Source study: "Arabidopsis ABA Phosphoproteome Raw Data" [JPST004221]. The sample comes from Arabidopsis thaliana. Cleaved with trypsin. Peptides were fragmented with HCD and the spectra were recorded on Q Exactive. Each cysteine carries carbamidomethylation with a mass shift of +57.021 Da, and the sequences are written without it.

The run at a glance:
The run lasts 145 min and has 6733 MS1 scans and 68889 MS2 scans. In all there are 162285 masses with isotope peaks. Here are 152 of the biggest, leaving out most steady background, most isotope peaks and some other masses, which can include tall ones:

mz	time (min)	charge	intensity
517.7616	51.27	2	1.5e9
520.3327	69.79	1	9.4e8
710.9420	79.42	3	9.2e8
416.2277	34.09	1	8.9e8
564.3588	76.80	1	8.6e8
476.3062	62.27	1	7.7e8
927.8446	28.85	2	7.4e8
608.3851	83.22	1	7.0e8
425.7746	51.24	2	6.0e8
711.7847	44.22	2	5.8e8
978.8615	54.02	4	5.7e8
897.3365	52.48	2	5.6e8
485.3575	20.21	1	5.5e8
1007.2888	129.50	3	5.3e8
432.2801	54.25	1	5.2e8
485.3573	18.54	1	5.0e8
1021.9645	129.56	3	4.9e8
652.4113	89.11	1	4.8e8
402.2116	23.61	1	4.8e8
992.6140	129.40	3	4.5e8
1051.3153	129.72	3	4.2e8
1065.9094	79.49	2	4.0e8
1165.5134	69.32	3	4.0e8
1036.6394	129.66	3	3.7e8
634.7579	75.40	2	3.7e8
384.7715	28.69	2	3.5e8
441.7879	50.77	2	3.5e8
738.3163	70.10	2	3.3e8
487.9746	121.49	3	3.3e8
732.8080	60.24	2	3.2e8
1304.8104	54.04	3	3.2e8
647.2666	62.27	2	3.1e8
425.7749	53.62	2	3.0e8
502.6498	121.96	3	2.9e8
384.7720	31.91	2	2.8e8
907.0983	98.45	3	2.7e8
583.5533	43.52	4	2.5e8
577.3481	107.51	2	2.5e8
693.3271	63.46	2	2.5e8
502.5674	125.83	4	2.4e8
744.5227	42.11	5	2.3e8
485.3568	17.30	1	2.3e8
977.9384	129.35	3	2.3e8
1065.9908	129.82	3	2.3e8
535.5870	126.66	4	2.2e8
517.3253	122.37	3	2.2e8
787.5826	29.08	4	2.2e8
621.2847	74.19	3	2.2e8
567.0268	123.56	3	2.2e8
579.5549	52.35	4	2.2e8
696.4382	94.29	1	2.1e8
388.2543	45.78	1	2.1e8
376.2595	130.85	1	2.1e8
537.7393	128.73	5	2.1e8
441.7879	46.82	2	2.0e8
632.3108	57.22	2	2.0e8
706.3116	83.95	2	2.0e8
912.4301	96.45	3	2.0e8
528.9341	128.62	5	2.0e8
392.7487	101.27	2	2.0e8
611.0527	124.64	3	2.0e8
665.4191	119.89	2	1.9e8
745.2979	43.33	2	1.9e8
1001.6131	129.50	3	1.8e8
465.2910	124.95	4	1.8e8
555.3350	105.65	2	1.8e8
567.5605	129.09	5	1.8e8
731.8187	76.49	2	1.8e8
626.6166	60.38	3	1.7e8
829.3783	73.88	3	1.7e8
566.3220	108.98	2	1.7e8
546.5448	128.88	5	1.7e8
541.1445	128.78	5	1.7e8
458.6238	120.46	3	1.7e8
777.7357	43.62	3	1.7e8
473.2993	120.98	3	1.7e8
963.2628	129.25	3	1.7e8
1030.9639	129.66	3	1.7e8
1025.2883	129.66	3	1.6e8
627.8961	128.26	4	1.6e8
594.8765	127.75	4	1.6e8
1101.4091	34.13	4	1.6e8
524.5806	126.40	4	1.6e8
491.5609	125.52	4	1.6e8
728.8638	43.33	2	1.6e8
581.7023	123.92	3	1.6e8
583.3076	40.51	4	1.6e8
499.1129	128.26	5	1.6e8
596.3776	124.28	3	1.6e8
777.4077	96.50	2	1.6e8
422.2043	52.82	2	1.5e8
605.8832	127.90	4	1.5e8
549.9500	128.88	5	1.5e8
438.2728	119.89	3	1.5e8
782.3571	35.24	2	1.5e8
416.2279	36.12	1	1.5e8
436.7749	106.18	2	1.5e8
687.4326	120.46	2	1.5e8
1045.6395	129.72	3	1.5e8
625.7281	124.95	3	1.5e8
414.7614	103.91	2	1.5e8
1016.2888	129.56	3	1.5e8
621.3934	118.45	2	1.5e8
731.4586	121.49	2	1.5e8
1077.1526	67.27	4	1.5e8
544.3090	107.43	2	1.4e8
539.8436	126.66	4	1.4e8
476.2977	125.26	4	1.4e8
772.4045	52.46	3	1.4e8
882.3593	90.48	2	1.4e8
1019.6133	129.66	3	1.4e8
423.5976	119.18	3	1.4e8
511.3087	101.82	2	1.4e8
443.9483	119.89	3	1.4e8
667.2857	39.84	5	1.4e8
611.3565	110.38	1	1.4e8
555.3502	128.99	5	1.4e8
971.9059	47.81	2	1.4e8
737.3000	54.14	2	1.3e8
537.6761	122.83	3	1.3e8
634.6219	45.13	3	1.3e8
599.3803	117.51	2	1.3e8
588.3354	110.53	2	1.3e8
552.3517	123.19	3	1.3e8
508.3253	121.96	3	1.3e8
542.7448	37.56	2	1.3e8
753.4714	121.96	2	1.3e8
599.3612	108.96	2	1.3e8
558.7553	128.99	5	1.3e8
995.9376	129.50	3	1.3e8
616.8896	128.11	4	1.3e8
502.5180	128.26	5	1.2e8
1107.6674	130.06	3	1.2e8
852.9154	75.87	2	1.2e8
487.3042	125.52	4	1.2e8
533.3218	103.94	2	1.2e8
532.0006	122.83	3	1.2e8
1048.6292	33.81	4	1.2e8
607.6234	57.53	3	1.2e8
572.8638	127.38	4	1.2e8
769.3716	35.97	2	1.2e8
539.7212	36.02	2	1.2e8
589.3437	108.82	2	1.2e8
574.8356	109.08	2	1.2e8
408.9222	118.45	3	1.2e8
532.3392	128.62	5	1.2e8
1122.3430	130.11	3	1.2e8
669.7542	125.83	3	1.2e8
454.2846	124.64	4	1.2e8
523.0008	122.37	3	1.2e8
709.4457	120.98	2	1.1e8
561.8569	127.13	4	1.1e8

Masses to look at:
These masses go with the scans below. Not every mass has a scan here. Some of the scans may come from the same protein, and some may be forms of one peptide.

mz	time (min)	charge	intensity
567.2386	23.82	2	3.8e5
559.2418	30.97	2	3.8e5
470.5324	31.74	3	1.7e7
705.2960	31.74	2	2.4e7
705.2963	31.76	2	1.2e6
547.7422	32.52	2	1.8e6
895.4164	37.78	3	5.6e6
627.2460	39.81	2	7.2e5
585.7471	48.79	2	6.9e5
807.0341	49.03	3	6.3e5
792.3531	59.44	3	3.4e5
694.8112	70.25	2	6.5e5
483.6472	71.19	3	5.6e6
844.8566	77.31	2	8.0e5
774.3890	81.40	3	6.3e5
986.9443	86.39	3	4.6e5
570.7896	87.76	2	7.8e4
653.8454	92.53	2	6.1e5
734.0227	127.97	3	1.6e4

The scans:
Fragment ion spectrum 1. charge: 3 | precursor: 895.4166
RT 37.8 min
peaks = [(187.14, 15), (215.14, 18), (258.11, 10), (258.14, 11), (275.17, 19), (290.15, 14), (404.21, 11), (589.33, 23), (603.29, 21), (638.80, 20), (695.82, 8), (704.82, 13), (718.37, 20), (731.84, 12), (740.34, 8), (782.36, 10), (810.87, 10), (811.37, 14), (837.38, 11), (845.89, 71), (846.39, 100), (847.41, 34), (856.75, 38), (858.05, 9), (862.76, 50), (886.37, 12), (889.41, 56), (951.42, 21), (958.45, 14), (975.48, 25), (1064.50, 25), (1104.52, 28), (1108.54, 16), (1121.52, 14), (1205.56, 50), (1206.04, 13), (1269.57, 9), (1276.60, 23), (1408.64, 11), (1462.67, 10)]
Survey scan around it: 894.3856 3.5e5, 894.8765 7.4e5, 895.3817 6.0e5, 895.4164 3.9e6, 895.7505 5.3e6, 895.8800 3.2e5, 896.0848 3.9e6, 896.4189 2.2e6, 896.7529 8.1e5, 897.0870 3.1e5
Assignments:
m/z 275.17: y2 +QK
m/z 404.21: y3 +E
m/z 589.33: y5 +GK
m/z 718.37: y6 +E
m/z 847.41: y7 +E
m/z 975.48: y8 +Q
m/z 1104.52: y9 +E
m/z 1205.56: y10 +T
m/z 603.29: y10++
m/z 1276.60: y11 +A
m/z 638.80: y11++
m/z 1462.67: y13 +GE
m/z 731.84: y13++
m/z 782.36: y14++ +T
m/z 810.87: y15++ +G
m/z 1108.54: y20++
m/z 215.14: b2 +IT
m/z 951.42: b8
m/z 1064.50: b9 +I
m/z 1121.52: b10 +G
m/z 1408.64: b13 +TGE
m/z 704.82: b13++
m/z 740.34: b14++ +A
m/z 1269.57: b23++
m/z 258.14: y2-NH3
m/z 958.45: y8-NH3
m/z 695.82: b13-H2O++
m/z 187.14: a2
m/z 862.76: precursor-H3PO4+++
m/z 889.41: precursor-H2O+++
m/z 258.11: internal QE
m/z 811.37: y15++ 13C
First choice: ITSS(ph)PKQEIGTGEATEQEEGKEQK
Probability correct: 0.80
Close rivals: ITS(ph)SPKQEIGTGEATEQEEGKEQK - 0.20
The peaks do not settle the modification site.
Source protein: Protein IQ-DOMAIN 32 (IQD32, Q9FXI5)

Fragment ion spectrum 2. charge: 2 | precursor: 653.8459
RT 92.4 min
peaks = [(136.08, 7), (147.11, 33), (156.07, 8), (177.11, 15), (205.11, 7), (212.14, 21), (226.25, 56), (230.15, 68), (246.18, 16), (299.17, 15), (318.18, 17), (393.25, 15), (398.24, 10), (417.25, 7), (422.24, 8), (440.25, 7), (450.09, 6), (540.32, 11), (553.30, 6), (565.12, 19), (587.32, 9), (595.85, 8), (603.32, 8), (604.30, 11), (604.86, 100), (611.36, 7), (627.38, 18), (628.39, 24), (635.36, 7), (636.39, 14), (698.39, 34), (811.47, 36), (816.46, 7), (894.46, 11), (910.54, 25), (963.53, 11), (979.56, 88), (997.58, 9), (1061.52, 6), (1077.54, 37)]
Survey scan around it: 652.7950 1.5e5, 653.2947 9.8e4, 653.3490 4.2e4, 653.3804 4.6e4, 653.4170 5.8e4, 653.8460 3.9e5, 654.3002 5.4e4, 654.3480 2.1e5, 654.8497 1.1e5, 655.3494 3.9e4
Assignments:
m/z 147.11: y1 +K
m/z 246.18: y2 +V
m/z 393.25: y3 +F
m/z 540.32: y4 +F
m/z 611.36: y5 +A
m/z 698.39: y6 +S
m/z 811.47: y7 +L
m/z 910.54: y8 +V
m/z 1077.54: y9 +S(ph)
m/z 603.32: y10++ +K
m/z 230.15: b2 +TK
m/z 979.56: y9-H3PO4
m/z 212.14: b2-H2O
m/z 299.17: b3-H3PO4
m/z 398.24: b4-H3PO4
m/z 816.46: b8-H3PO4
m/z 963.53: b9-H3PO4
m/z 604.86: precursor-H3PO4++
First choice: TKS(ph)VLSAFFVK
Probability correct: 0.99
Close rivals: none found
Source protein: Protein ABIL1 (ABIL1, Q8S8M5)

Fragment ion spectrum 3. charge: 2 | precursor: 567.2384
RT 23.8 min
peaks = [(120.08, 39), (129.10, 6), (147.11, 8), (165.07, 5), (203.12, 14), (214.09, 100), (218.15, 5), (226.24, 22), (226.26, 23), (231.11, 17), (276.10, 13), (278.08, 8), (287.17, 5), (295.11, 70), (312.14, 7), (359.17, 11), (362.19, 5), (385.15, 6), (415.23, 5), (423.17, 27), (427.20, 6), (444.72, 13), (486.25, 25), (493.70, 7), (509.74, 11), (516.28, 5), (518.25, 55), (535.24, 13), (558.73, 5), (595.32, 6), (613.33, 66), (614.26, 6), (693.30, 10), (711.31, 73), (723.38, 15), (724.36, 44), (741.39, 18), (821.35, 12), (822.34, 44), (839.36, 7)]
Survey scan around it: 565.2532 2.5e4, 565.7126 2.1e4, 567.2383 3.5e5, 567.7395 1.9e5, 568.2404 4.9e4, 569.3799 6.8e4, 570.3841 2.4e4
Assignments:
m/z 147.11: y1 +K
m/z 218.15: y2 +A
m/z 385.15: y3 +S(ph)
m/z 614.26: y5 +TQ
m/z 711.31: y6 +P
m/z 839.36: y7 +Q
m/z 493.70: y8++ +M(ox)
m/z 295.11: b2 +FM(ox)
m/z 423.17: b3 +Q
m/z 129.10: y1-H2O
m/z 287.17: y3-H3PO4
m/z 415.23: y4-H3PO4
m/z 516.28: y5-H3PO4
m/z 613.33: y6-H3PO4
m/z 693.30: y6-H2O
m/z 741.39: y7-H3PO4
m/z 821.35: y7-H2O
m/z 822.34: y7-NH3
m/z 444.72: y8-H3PO4++
m/z 231.11: b2-CH4SO
m/z 359.17: b3-CH4SO
m/z 518.25: precursor-H3PO4++
m/z 535.24: precursor-CH4SO++
m/z 558.73: precursor-NH3++
m/z 276.10: internal M(ox)Q
m/z 120.08: imm(F)
First choice: FM(ox)QPTQS(ph)AK
Probability correct: 0.99
Close rivals: none found
Source protein: Protein IQ-DOMAIN 32 (IQD32, Q9FXI5)

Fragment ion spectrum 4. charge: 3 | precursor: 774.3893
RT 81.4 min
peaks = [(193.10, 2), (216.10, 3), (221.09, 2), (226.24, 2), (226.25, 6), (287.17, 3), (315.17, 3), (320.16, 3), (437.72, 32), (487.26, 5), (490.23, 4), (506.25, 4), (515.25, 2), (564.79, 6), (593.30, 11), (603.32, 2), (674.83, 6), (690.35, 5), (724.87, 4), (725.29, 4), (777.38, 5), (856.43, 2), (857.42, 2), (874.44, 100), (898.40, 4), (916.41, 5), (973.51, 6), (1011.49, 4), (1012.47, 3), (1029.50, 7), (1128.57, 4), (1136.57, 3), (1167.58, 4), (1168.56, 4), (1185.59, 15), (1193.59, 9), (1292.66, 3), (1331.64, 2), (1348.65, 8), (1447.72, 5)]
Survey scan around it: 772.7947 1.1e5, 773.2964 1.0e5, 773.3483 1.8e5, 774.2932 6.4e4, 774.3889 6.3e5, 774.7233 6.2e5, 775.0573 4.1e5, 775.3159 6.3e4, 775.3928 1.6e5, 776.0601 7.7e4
Assignments:
m/z 490.23: y4
m/z 603.32: y5 +L
m/z 690.35: y6 +S
m/z 777.38: y7 +S
m/z 874.44: y8 +P
m/z 437.72: y8++
m/z 973.51: y9 +V
m/z 487.26: y9++
m/z 1136.57: y10 +Y
m/z 1193.59: y11 +G
m/z 1292.66: y12 +V
m/z 216.10: b3 +TGG
m/z 315.17: b4 +V
m/z 916.41: b11
m/z 1029.50: b12 +I
m/z 1128.57: b13 +V
m/z 1185.59: b14 +G
m/z 1348.65: b15 +Y
m/z 1447.72: b16 +V
m/z 856.43: y8-H2O
m/z 857.42: y8-NH3
m/z 898.40: b11-H2O
m/z 1011.49: b12-H2O
m/z 1012.47: b12-NH3
m/z 1167.58: b14-H2O
m/z 1168.56: b14-NH3
m/z 287.17: a4
m/z 193.10: internal GY-CO
m/z 221.09: internal GY
m/z 320.16: internal VGY
First choice: TGGVAGGNQSSIVGYVPSSLSNNR
Probability correct: 0.99
Close rivals: none found
Source protein: Callose synthase 9 (CALS9, Q9SFU6)

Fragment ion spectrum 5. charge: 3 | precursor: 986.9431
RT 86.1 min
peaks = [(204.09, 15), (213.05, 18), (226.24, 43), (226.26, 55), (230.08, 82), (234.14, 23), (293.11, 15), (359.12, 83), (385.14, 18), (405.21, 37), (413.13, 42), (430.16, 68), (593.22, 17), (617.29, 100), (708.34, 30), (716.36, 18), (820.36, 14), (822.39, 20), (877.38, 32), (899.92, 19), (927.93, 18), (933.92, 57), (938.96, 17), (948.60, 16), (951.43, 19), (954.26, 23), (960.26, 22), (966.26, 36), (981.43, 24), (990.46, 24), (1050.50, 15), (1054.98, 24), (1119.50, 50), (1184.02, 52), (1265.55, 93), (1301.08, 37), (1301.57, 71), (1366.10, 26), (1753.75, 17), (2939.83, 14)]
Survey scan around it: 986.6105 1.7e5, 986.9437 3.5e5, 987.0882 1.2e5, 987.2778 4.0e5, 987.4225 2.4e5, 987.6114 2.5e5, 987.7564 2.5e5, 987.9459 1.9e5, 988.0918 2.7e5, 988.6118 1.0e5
Assignments: nothing assigned
First choice: unidentified
Some peaks fit a peptide that may have been co-isolated: DNEAYEEELLDYEEEDEKVPDSGNK, charge 3, m/z 987.09; its peaks: b2 230.08, b3 359.12, y4 405.21, b4 430.16, b5 593.22, y6 617.29, y7 716.36, y15 1753.75

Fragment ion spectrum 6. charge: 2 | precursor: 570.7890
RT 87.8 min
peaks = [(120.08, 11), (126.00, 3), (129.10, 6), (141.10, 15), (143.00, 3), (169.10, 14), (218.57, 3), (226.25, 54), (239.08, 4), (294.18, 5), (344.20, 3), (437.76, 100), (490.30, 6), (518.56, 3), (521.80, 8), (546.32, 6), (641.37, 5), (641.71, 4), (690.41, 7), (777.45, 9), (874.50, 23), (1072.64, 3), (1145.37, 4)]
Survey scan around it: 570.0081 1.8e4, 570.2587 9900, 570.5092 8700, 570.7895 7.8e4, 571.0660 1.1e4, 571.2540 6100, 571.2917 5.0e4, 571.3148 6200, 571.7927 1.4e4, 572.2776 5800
Assignments:
m/z 294.18: y2 +FK
m/z 490.30: y4 +PV
m/z 690.41: y6 +SL
m/z 777.45: y7 +S
m/z 874.50: y8 +P
m/z 437.76: y8++
m/z 129.10: y1-H2O
m/z 169.10: b2-H3PO4
m/z 239.08: a2
m/z 521.80: precursor-H3PO4++
m/z 344.20: internal PVF
m/z 120.08: imm(F)
First choice: S(ph)VPSSLPVFK
Probability correct: 0.99
Close rivals: none found
Source protein: Probable receptor-like protein kinase At1g49730 (At1g49730, Q9FX99)

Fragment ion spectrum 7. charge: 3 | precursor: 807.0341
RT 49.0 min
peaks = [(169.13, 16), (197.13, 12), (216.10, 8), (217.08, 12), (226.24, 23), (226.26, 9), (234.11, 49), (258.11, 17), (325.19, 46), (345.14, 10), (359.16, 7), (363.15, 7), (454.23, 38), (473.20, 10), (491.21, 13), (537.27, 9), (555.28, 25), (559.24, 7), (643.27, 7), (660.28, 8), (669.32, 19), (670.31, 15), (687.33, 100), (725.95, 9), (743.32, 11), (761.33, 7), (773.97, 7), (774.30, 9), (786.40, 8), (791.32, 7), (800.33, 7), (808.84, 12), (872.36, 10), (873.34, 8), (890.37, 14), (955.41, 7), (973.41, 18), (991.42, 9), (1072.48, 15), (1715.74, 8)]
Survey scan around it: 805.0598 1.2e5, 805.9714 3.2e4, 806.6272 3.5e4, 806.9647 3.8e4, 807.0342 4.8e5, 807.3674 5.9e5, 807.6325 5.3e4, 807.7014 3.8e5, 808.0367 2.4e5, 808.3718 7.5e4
Assignments:
m/z 234.11: y2 +TN
m/z 363.15: y3 +E
m/z 491.21: y4 +Q
m/z 687.33: y6 +PV
m/z 786.40: y7 +V
m/z 559.24: b5
m/z 660.28: b6 +T
m/z 761.33: b7 +T
m/z 890.37: b8 +E
m/z 991.42: b9 +T
m/z 216.10: y2-H2O
m/z 217.08: y2-NH3
m/z 345.14: y3-H2O
m/z 473.20: y4-H2O
m/z 669.32: y6-H2O
m/z 670.31: y6-NH3
m/z 743.32: b7-H2O
m/z 872.36: b8-H2O
m/z 873.34: b8-NH3
m/z 973.41: b9-H2O
m/z 1072.48: b10-H2O
m/z 1715.74: b16-NH3
m/z 169.13: internal VP-CO
m/z 197.13: internal VP
m/z 258.11: internal QE
m/z 325.19: internal PVQ
m/z 359.16: internal QET
m/z 454.23: internal PVQE
m/z 555.28: internal PVQET
First choice: VSEENTTETVNNNNSVPVQETN
Probability correct: 0.90
Close rivals: none found
Source protein: Cytochrome c oxidase assembly protein COX11, mitochondrial (COX11, Q8GWR0)

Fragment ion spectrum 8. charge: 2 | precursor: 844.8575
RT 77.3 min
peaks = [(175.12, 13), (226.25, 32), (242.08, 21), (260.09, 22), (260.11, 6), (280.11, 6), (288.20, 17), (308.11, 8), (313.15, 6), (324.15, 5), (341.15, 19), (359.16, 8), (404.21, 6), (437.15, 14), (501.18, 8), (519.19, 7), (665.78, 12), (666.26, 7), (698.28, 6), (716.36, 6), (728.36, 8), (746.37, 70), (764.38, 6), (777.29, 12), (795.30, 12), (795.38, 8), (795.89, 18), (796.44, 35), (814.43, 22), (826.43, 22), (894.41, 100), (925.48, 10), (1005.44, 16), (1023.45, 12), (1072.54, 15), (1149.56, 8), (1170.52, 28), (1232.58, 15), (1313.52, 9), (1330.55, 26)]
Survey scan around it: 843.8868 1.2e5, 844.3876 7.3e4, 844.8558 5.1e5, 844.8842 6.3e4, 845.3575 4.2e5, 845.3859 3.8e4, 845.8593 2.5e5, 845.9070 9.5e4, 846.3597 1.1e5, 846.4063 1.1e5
Assignments:
m/z 175.12: y1 +R
m/z 288.20: y2 +I
m/z 698.28: y5 +NT(ph)D
m/z 894.41: y7 +PV
m/z 1023.45: y8 +E
m/z 1170.52: y9 +F
m/z 1330.55: y10 +C
m/z 665.78: y10++
m/z 260.09: b3 +DGS
m/z 359.16: b4 +V
m/z 519.19: b5 +C
m/z 795.30: b7 +FE
m/z 796.44: y7-H3PO4
m/z 925.48: y8-H3PO4
m/z 1005.44: y8-H2O
m/z 1072.54: y9-H3PO4
m/z 1232.58: y10-H3PO4
m/z 1313.52: y10-NH3
m/z 242.08: b3-H2O
m/z 341.15: b4-H2O
m/z 501.18: b5-H2O
m/z 777.29: b7-H2O
m/z 260.11: internal VC
m/z 280.11: internal CF-CO
m/z 308.11: internal CF
m/z 437.15: internal CFE
First choice: DGSVCFEPVNT(ph)DIR
Probability correct: 0.99
Close rivals: none found
Source protein: Probable receptor-like protein kinase At1g49730 (At1g49730, Q9FX99)

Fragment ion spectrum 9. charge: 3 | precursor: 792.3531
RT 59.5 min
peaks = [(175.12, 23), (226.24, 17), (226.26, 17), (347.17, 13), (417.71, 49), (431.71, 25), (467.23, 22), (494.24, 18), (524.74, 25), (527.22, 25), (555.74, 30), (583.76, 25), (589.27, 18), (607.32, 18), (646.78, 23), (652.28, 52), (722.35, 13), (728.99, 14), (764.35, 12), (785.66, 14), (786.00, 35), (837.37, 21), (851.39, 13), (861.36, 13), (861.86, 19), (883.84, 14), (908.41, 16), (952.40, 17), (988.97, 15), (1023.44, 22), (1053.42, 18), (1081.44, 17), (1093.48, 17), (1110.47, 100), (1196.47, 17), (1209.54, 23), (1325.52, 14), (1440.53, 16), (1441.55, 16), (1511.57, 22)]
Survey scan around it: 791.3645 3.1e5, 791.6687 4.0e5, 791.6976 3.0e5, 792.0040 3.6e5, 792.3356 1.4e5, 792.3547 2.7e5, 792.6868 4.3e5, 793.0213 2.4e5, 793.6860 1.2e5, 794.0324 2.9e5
Assignments:
m/z 175.12: y1 +R
m/z 764.35: y7
m/z 851.39: y8 +S
m/z 908.41: y9 +G
m/z 1023.44: y10 +N(deam)
m/z 1110.47: y11 +S
m/z 555.74: y11++
m/z 1209.54: y12 +V
m/z 1053.42: b9
First choice: VQS(ph)TDSVQQLVSN(deam)GSSTEQSGR
Probability correct: 0.80
Close rivals: none found
Source protein: U-box domain-containing protein 33 (PUB33, Q8GUH1), if the peptide is right

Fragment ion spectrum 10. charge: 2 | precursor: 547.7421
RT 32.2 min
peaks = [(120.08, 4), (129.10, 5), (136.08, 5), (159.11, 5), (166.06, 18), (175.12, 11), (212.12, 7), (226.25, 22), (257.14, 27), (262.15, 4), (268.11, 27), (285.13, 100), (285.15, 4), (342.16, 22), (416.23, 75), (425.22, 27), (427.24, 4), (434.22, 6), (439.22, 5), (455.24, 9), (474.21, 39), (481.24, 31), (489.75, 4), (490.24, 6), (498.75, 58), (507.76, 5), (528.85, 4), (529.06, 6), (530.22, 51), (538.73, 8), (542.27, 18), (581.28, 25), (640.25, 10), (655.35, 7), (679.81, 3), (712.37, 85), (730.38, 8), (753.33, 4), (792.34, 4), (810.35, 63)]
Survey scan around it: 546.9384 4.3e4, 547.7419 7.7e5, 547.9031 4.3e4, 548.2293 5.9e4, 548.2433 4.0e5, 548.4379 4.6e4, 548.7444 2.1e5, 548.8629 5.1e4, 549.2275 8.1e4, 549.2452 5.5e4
Assignments:
m/z 175.12: y1 +R
m/z 262.15: y2 +S
m/z 416.23: y4 +PG
m/z 640.25: y6 +GS(ph)
m/z 753.33: y7 +I
m/z 810.35: y8 +G
m/z 474.21: y9++ +H
m/z 285.13: b2 +FH
m/z 342.16: b3 +G
m/z 455.24: b4 +I
m/z 542.27: y6-H3PO4
m/z 655.35: y7-H3PO4
m/z 712.37: y8-H3PO4
m/z 792.34: y8-H2O
m/z 425.22: y9-H3PO4++
m/z 581.28: b6-H3PO4
m/z 257.14: a2
m/z 427.24: a4
m/z 498.75: precursor-H3PO4++
m/z 538.73: precursor-H2O++
m/z 120.08: imm(F)
First choice: FHGIGS(ph)PGSR
Probability correct: 0.99
Close rivals: none found
Source protein: U-box domain-containing protein 33 (PUB33, Q8GUH1)

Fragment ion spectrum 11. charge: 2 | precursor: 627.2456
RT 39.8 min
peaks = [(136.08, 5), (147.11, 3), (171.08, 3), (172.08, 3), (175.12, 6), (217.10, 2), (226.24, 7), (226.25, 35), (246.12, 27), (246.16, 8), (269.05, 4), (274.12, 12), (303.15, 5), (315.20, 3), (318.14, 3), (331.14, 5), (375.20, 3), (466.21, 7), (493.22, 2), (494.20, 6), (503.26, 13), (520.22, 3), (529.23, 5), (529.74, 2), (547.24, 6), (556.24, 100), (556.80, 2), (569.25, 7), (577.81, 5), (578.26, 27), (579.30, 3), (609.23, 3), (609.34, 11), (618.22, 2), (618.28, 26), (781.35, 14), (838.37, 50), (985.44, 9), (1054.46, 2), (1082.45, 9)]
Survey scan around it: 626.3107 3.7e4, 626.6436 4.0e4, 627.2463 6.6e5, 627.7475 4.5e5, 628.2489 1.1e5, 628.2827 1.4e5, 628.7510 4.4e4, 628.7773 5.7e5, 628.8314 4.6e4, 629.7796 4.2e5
Assignments:
m/z 175.12: y1 +R
m/z 246.16: y2 +A
m/z 375.20: y3 +E
m/z 503.26: y4 +Q
m/z 618.28: y5 +D
m/z 781.35: y6 +Y
m/z 838.37: y7 +G
m/z 985.44: y8 +F
m/z 493.22: y8++
m/z 269.05: b2 +TS(ph)
m/z 1054.46: y9-H3PO4
m/z 171.08: b2-H3PO4
m/z 318.14: b3-H3PO4
m/z 578.26: precursor-H3PO4++
m/z 136.08: imm(Y)
First choice: TS(ph)FGYDQEAR
Probability correct: 0.75
Close rivals: T(ph)SFGYDQEAR - 0.25
The peaks do not settle the modification site.
Source protein: Protein IQ-DOMAIN 32 (IQD32, Q9FXI5)

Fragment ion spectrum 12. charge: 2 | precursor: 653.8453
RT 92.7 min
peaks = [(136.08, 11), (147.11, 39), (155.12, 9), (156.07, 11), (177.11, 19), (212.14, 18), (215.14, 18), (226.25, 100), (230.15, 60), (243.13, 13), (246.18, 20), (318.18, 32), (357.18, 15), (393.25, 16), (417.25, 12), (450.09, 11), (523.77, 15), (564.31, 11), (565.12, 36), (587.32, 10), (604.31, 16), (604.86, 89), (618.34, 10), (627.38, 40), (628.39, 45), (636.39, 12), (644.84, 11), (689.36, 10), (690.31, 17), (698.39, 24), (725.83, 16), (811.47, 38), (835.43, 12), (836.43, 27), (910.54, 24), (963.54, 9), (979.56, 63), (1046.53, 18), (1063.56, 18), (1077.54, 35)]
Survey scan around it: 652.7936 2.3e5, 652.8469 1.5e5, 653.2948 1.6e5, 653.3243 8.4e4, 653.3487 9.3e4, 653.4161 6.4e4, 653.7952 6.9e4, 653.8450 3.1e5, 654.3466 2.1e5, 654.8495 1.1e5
Same precursor as scan 2 and at about the same time. Shared peaks include scan 2's b2, y1, y2, y3, y6, y7, y8 and y9.
Assignments:
m/z 147.11: y1 +K
m/z 246.18: y2 +V
m/z 393.25: y3 +F
m/z 698.39: y6 +SAF
m/z 811.47: y7 +L
m/z 910.54: y8 +V
m/z 1077.54: y9 +S(ph)
m/z 230.15: b2 +TK
m/z 979.56: y9-H3PO4
m/z 212.14: b2-H2O
m/z 963.54: b9-H3PO4
m/z 604.86: precursor-H3PO4++
m/z 644.84: precursor-H2O++
First choice: TKS(ph)VLSAFFVK
Probability correct: 0.99
Close rivals: none found
Source protein: Protein ABIL1 (ABIL1, Q8S8M5)

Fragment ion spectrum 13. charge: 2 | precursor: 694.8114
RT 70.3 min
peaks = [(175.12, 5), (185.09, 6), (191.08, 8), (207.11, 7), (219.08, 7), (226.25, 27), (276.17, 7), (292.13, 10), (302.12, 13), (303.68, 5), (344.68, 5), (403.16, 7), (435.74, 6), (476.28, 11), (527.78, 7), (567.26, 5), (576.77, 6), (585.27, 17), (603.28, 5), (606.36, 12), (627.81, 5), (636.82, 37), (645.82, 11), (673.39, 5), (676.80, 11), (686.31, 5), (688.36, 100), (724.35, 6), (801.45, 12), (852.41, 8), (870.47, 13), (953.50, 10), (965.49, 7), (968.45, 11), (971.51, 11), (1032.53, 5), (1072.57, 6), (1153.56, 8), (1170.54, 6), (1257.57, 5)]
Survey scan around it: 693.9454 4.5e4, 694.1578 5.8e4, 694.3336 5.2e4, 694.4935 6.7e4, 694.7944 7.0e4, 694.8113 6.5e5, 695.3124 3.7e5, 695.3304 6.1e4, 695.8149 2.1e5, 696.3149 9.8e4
Assignments:
m/z 175.12: y1 +R
m/z 276.17: y2 +T
m/z 476.28: y4 +SI
m/z 688.36: y6 +PD
m/z 344.68: y6++
m/z 801.45: y7 +L
m/z 968.45: y8 +S(ph)
m/z 1170.54: y10 +TT
m/z 1257.57: y11 +S
m/z 219.08: b2 +MS
m/z 870.47: y8-H3PO4
m/z 435.74: y8-H3PO4++
m/z 971.51: y9-H3PO4
m/z 1072.57: y10-H3PO4
m/z 576.77: y10-H2O++
m/z 302.12: b3-H2O
m/z 403.16: b4-H2O
m/z 603.28: b6-H3PO4
m/z 191.08: a2
m/z 292.13: a3
m/z 645.82: precursor-H3PO4++
First choice: MSTTS(ph)LPDSITR
Probability correct: 0.99
Close rivals: none found
Source protein: Serine/threonine-protein kinase 1 (SIK1, O24527)

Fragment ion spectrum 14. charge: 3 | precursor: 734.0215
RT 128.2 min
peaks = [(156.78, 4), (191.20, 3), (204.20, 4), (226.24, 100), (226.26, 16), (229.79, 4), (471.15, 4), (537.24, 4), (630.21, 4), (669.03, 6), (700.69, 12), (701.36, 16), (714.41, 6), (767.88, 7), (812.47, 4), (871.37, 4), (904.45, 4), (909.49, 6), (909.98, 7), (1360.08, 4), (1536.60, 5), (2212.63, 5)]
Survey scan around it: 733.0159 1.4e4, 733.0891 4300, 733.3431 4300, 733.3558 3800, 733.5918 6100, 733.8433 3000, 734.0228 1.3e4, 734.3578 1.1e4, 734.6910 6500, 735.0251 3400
Assignments: nothing assigned
First choice: unknown

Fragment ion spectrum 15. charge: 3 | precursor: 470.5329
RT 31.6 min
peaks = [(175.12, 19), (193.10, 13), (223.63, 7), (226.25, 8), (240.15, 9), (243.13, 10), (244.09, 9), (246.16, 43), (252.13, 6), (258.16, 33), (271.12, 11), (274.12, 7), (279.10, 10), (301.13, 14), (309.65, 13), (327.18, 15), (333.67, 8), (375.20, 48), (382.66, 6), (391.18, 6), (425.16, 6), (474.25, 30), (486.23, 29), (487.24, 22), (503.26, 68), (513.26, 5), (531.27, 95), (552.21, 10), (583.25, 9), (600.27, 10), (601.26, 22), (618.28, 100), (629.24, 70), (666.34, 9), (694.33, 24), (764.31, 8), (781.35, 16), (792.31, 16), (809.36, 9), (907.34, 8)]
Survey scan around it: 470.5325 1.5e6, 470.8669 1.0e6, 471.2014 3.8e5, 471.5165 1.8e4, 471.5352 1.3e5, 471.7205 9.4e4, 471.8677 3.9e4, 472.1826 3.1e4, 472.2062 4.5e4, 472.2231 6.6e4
Assignments:
m/z 175.12: y1 +R
m/z 246.16: y2 +A
m/z 375.20: y3 +E
m/z 503.26: y4 +Q
m/z 252.13: y4++
m/z 618.28: y5 +D
m/z 309.65: y5++
m/z 781.35: y6 +Y
m/z 391.18: y6++
m/z 258.16: b2 +RT
m/z 425.16: b3 +S(ph)
m/z 629.24: b5 +FG
m/z 792.31: b6 +Y
m/z 907.34: b7 +D
m/z 486.23: y4-NH3
m/z 243.13: y4-H2O++
m/z 600.27: y5-H2O
m/z 601.26: y5-NH3
m/z 301.13: y5-NH3++
m/z 382.66: y6-NH3++
m/z 240.15: b2-H2O
m/z 327.18: b3-H3PO4
m/z 474.25: b4-H3PO4
m/z 531.27: b5-H3PO4
m/z 694.33: b6-H3PO4
m/z 809.36: b7-H3PO4
m/z 764.31: a6
m/z 244.09: internal DQ
m/z 279.10: internal YD
First choice: RTS(ph)FGYDQEAR
Probability correct: 0.90
Close rivals: RT(ph)SFGYDQEAR - 0.05
The peaks do not settle the modification site.
Source protein: Protein IQ-DOMAIN 32 (IQD32, Q9FXI5)

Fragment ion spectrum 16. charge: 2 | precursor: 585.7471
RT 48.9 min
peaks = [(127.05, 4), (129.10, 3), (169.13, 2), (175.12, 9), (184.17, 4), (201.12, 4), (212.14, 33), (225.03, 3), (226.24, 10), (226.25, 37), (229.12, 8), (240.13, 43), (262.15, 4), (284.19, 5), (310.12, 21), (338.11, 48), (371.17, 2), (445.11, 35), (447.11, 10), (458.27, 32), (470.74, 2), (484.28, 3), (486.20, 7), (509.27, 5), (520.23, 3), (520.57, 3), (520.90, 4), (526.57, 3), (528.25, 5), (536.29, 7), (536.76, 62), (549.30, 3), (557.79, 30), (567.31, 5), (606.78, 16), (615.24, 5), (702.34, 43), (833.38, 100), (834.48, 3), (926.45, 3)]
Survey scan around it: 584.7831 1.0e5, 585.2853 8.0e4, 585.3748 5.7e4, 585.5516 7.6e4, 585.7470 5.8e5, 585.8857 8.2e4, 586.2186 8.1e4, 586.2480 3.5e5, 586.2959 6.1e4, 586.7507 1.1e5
Assignments:
m/z 175.12: y1 +R
m/z 262.15: y2 +S
m/z 458.27: y4 +PV
m/z 702.34: y6 +DE
m/z 833.38: y7 +M
m/z 225.03: b2 +S(ph)G
m/z 338.11: b3 +I
m/z 127.05: b2-H3PO4
m/z 240.13: b3-H3PO4
m/z 371.17: b4-H3PO4
m/z 486.20: b5-H3PO4
m/z 615.24: b6-H3PO4
m/z 310.12: a3
m/z 536.76: precursor-H3PO4++
First choice: S(ph)GIMDEPVSR
Probability correct: 0.99
Close rivals: none found
Source protein: U-box domain-containing protein 33 (PUB33, Q8GUH1)

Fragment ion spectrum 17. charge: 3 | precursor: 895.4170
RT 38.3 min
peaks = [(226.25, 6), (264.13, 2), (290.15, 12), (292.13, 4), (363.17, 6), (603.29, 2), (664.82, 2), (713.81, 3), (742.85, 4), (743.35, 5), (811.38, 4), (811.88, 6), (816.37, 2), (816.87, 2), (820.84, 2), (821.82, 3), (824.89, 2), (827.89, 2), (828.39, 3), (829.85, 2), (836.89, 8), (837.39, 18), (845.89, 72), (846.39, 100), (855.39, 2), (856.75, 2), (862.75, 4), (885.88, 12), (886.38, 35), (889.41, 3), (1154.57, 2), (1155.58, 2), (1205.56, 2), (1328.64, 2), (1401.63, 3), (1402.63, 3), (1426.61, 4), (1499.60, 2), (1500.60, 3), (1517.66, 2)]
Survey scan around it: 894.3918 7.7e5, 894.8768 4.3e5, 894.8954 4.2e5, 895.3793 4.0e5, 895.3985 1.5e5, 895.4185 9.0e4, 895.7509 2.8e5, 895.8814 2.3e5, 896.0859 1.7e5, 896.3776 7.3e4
Assignments:
m/z 1205.56: y10
m/z 603.29: y10++
m/z 855.39: b16++
m/z 846.39: b16-H2O++
m/z 862.75: precursor-H3PO4+++
m/z 889.41: precursor-H2O+++
First choice: ITSS(ph)PKQEIGTGEATEQEEGKEQK
Probability correct: 0.40
Close rivals: ITS(ph)SPKQEIGTGEATEQEEGKEQK - 0.10; IT(ph)SSPKQEIGTGEATEQEEGKEQK - 0.05; ITSSPKQEIGT(ph)GEATEQEEGKEQK - 0.05
The peaks do not settle the modification site.
Source protein: Protein IQ-DOMAIN 32 (IQD32, Q9FXI5), if the peptide is right

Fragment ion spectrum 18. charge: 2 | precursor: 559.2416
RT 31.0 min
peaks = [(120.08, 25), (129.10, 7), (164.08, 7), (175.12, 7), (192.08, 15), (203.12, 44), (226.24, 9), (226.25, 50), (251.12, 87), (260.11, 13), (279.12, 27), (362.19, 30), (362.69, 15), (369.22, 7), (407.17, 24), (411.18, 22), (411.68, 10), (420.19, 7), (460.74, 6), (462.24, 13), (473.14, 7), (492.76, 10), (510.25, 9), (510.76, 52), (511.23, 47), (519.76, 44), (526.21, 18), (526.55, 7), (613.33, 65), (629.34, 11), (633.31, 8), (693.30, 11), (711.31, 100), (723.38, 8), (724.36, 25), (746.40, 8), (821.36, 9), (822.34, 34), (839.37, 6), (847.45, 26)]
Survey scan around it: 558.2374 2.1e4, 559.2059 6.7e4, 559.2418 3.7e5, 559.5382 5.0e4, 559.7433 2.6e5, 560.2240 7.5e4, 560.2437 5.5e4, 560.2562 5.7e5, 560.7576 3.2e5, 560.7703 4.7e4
Against scan 3, this peptide measures about 15.99 Da lighter. The peaks in common include that scan's y6 and y7. Shifted by that mass: scan 3's b2 to 279.12, b3 to 407.17.
Assignments:
m/z 711.31: y6
m/z 839.37: y7 +Q
m/z 420.19: y7++
m/z 279.12: b2 +FM
m/z 407.17: b3 +Q
m/z 129.10: y1-H2O
m/z 613.33: y6-H3PO4
m/z 693.30: y6-H2O
m/z 821.36: y7-H2O
m/z 822.34: y7-NH3
m/z 411.18: y7-H2O++
m/z 411.68: y7-NH3++
m/z 251.12: a2
m/z 510.25: precursor-H3PO4++
m/z 260.11: internal MQ
m/z 120.08: imm(F)
First choice: FMQPTQS(ph)AK
Probability correct: 0.85
Close rivals: FMQPT(ph)QSAK - 0.05
The peaks do not settle the modification site.
Source protein: Protein IQ-DOMAIN 32 (IQD32, Q9FXI5)

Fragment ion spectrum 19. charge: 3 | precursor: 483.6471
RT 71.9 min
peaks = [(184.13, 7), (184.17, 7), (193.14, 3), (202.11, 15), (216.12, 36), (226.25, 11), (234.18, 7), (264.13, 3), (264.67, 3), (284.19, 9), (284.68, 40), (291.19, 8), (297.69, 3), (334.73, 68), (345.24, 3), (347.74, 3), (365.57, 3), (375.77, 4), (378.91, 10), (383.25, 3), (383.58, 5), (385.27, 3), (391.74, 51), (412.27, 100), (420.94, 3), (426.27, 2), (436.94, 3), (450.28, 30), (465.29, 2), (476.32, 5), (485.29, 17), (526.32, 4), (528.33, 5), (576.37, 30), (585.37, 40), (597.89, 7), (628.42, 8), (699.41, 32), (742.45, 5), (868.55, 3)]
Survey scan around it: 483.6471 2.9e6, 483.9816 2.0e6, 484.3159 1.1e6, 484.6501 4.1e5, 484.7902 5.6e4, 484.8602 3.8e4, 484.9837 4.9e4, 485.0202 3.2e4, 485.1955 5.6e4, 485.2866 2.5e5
Assignments: nothing assigned
First choice: no peptide assigned

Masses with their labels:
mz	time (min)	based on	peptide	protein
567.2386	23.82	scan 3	FM(ox)QPTQS(ph)AK	IQD32
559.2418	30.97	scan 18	FMQPTQS(ph)AK (site uncertain)	IQD32
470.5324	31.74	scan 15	RTS(ph)FGYDQEAR (site uncertain)	IQD32
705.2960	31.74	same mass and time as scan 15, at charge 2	RTS(ph)FGYDQEAR (site uncertain)	IQD32
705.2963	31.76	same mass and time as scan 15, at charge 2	RTS(ph)FGYDQEAR (site uncertain)	IQD32
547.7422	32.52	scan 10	FHGIGS(ph)PGSR	PUB33
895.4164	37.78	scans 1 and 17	ITSS(ph)PKQEIGTGEATEQEEGKEQK (site uncertain)	IQD32
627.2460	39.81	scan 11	TS(ph)FGYDQEAR (site uncertain)	IQD32
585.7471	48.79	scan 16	S(ph)GIMDEPVSR	PUB33
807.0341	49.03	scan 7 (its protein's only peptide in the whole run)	VSEENTTETVNNNNSVPVQETN	COX11 (rests on one peptide)
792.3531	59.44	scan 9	VQS(ph)TDSVQQLVSN(deam)GSSTEQSGR (uncertain)	PUB33, if the peptide is right
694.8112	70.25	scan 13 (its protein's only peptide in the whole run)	MSTTS(ph)LPDSITR	SIK1 (rests on one peptide)
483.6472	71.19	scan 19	unknown	-
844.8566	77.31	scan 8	DGSVCFEPVNT(ph)DIR	At1g49730
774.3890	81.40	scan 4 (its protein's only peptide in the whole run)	TGGVAGGNQSSIVGYVPSSLSNNR	CALS9 (rests on one peptide)
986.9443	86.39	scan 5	unknown	-
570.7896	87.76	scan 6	S(ph)VPSSLPVFK	At1g49730
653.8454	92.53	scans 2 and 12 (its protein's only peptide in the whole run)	TKS(ph)VLSAFFVK	ABIL1 (rests on one peptide)
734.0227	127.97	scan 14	unknown	-

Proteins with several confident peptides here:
- Scans 1, 3, 11, 15 and 18: 4 peptides of Protein IQ-DOMAIN 32 (IQD32, Q9FXI5). These scans cover residues 677-700, 704-714 and 726-734 of its 794 residues. Scan 17 may belong here too.
- Scans 6 and 8: 2 peptides of Probable receptor-like protein kinase At1g49730 (At1g49730, Q9FX99). These scans cover residues 295-304 and 478-491 of its 663 residues.
- Scans 10 and 16: 2 peptides of U-box domain-containing protein 33 (PUB33, Q8GUH1). These scans cover residues 19-28 and 32-41 of its 834 residues. Scan 9 may belong here too.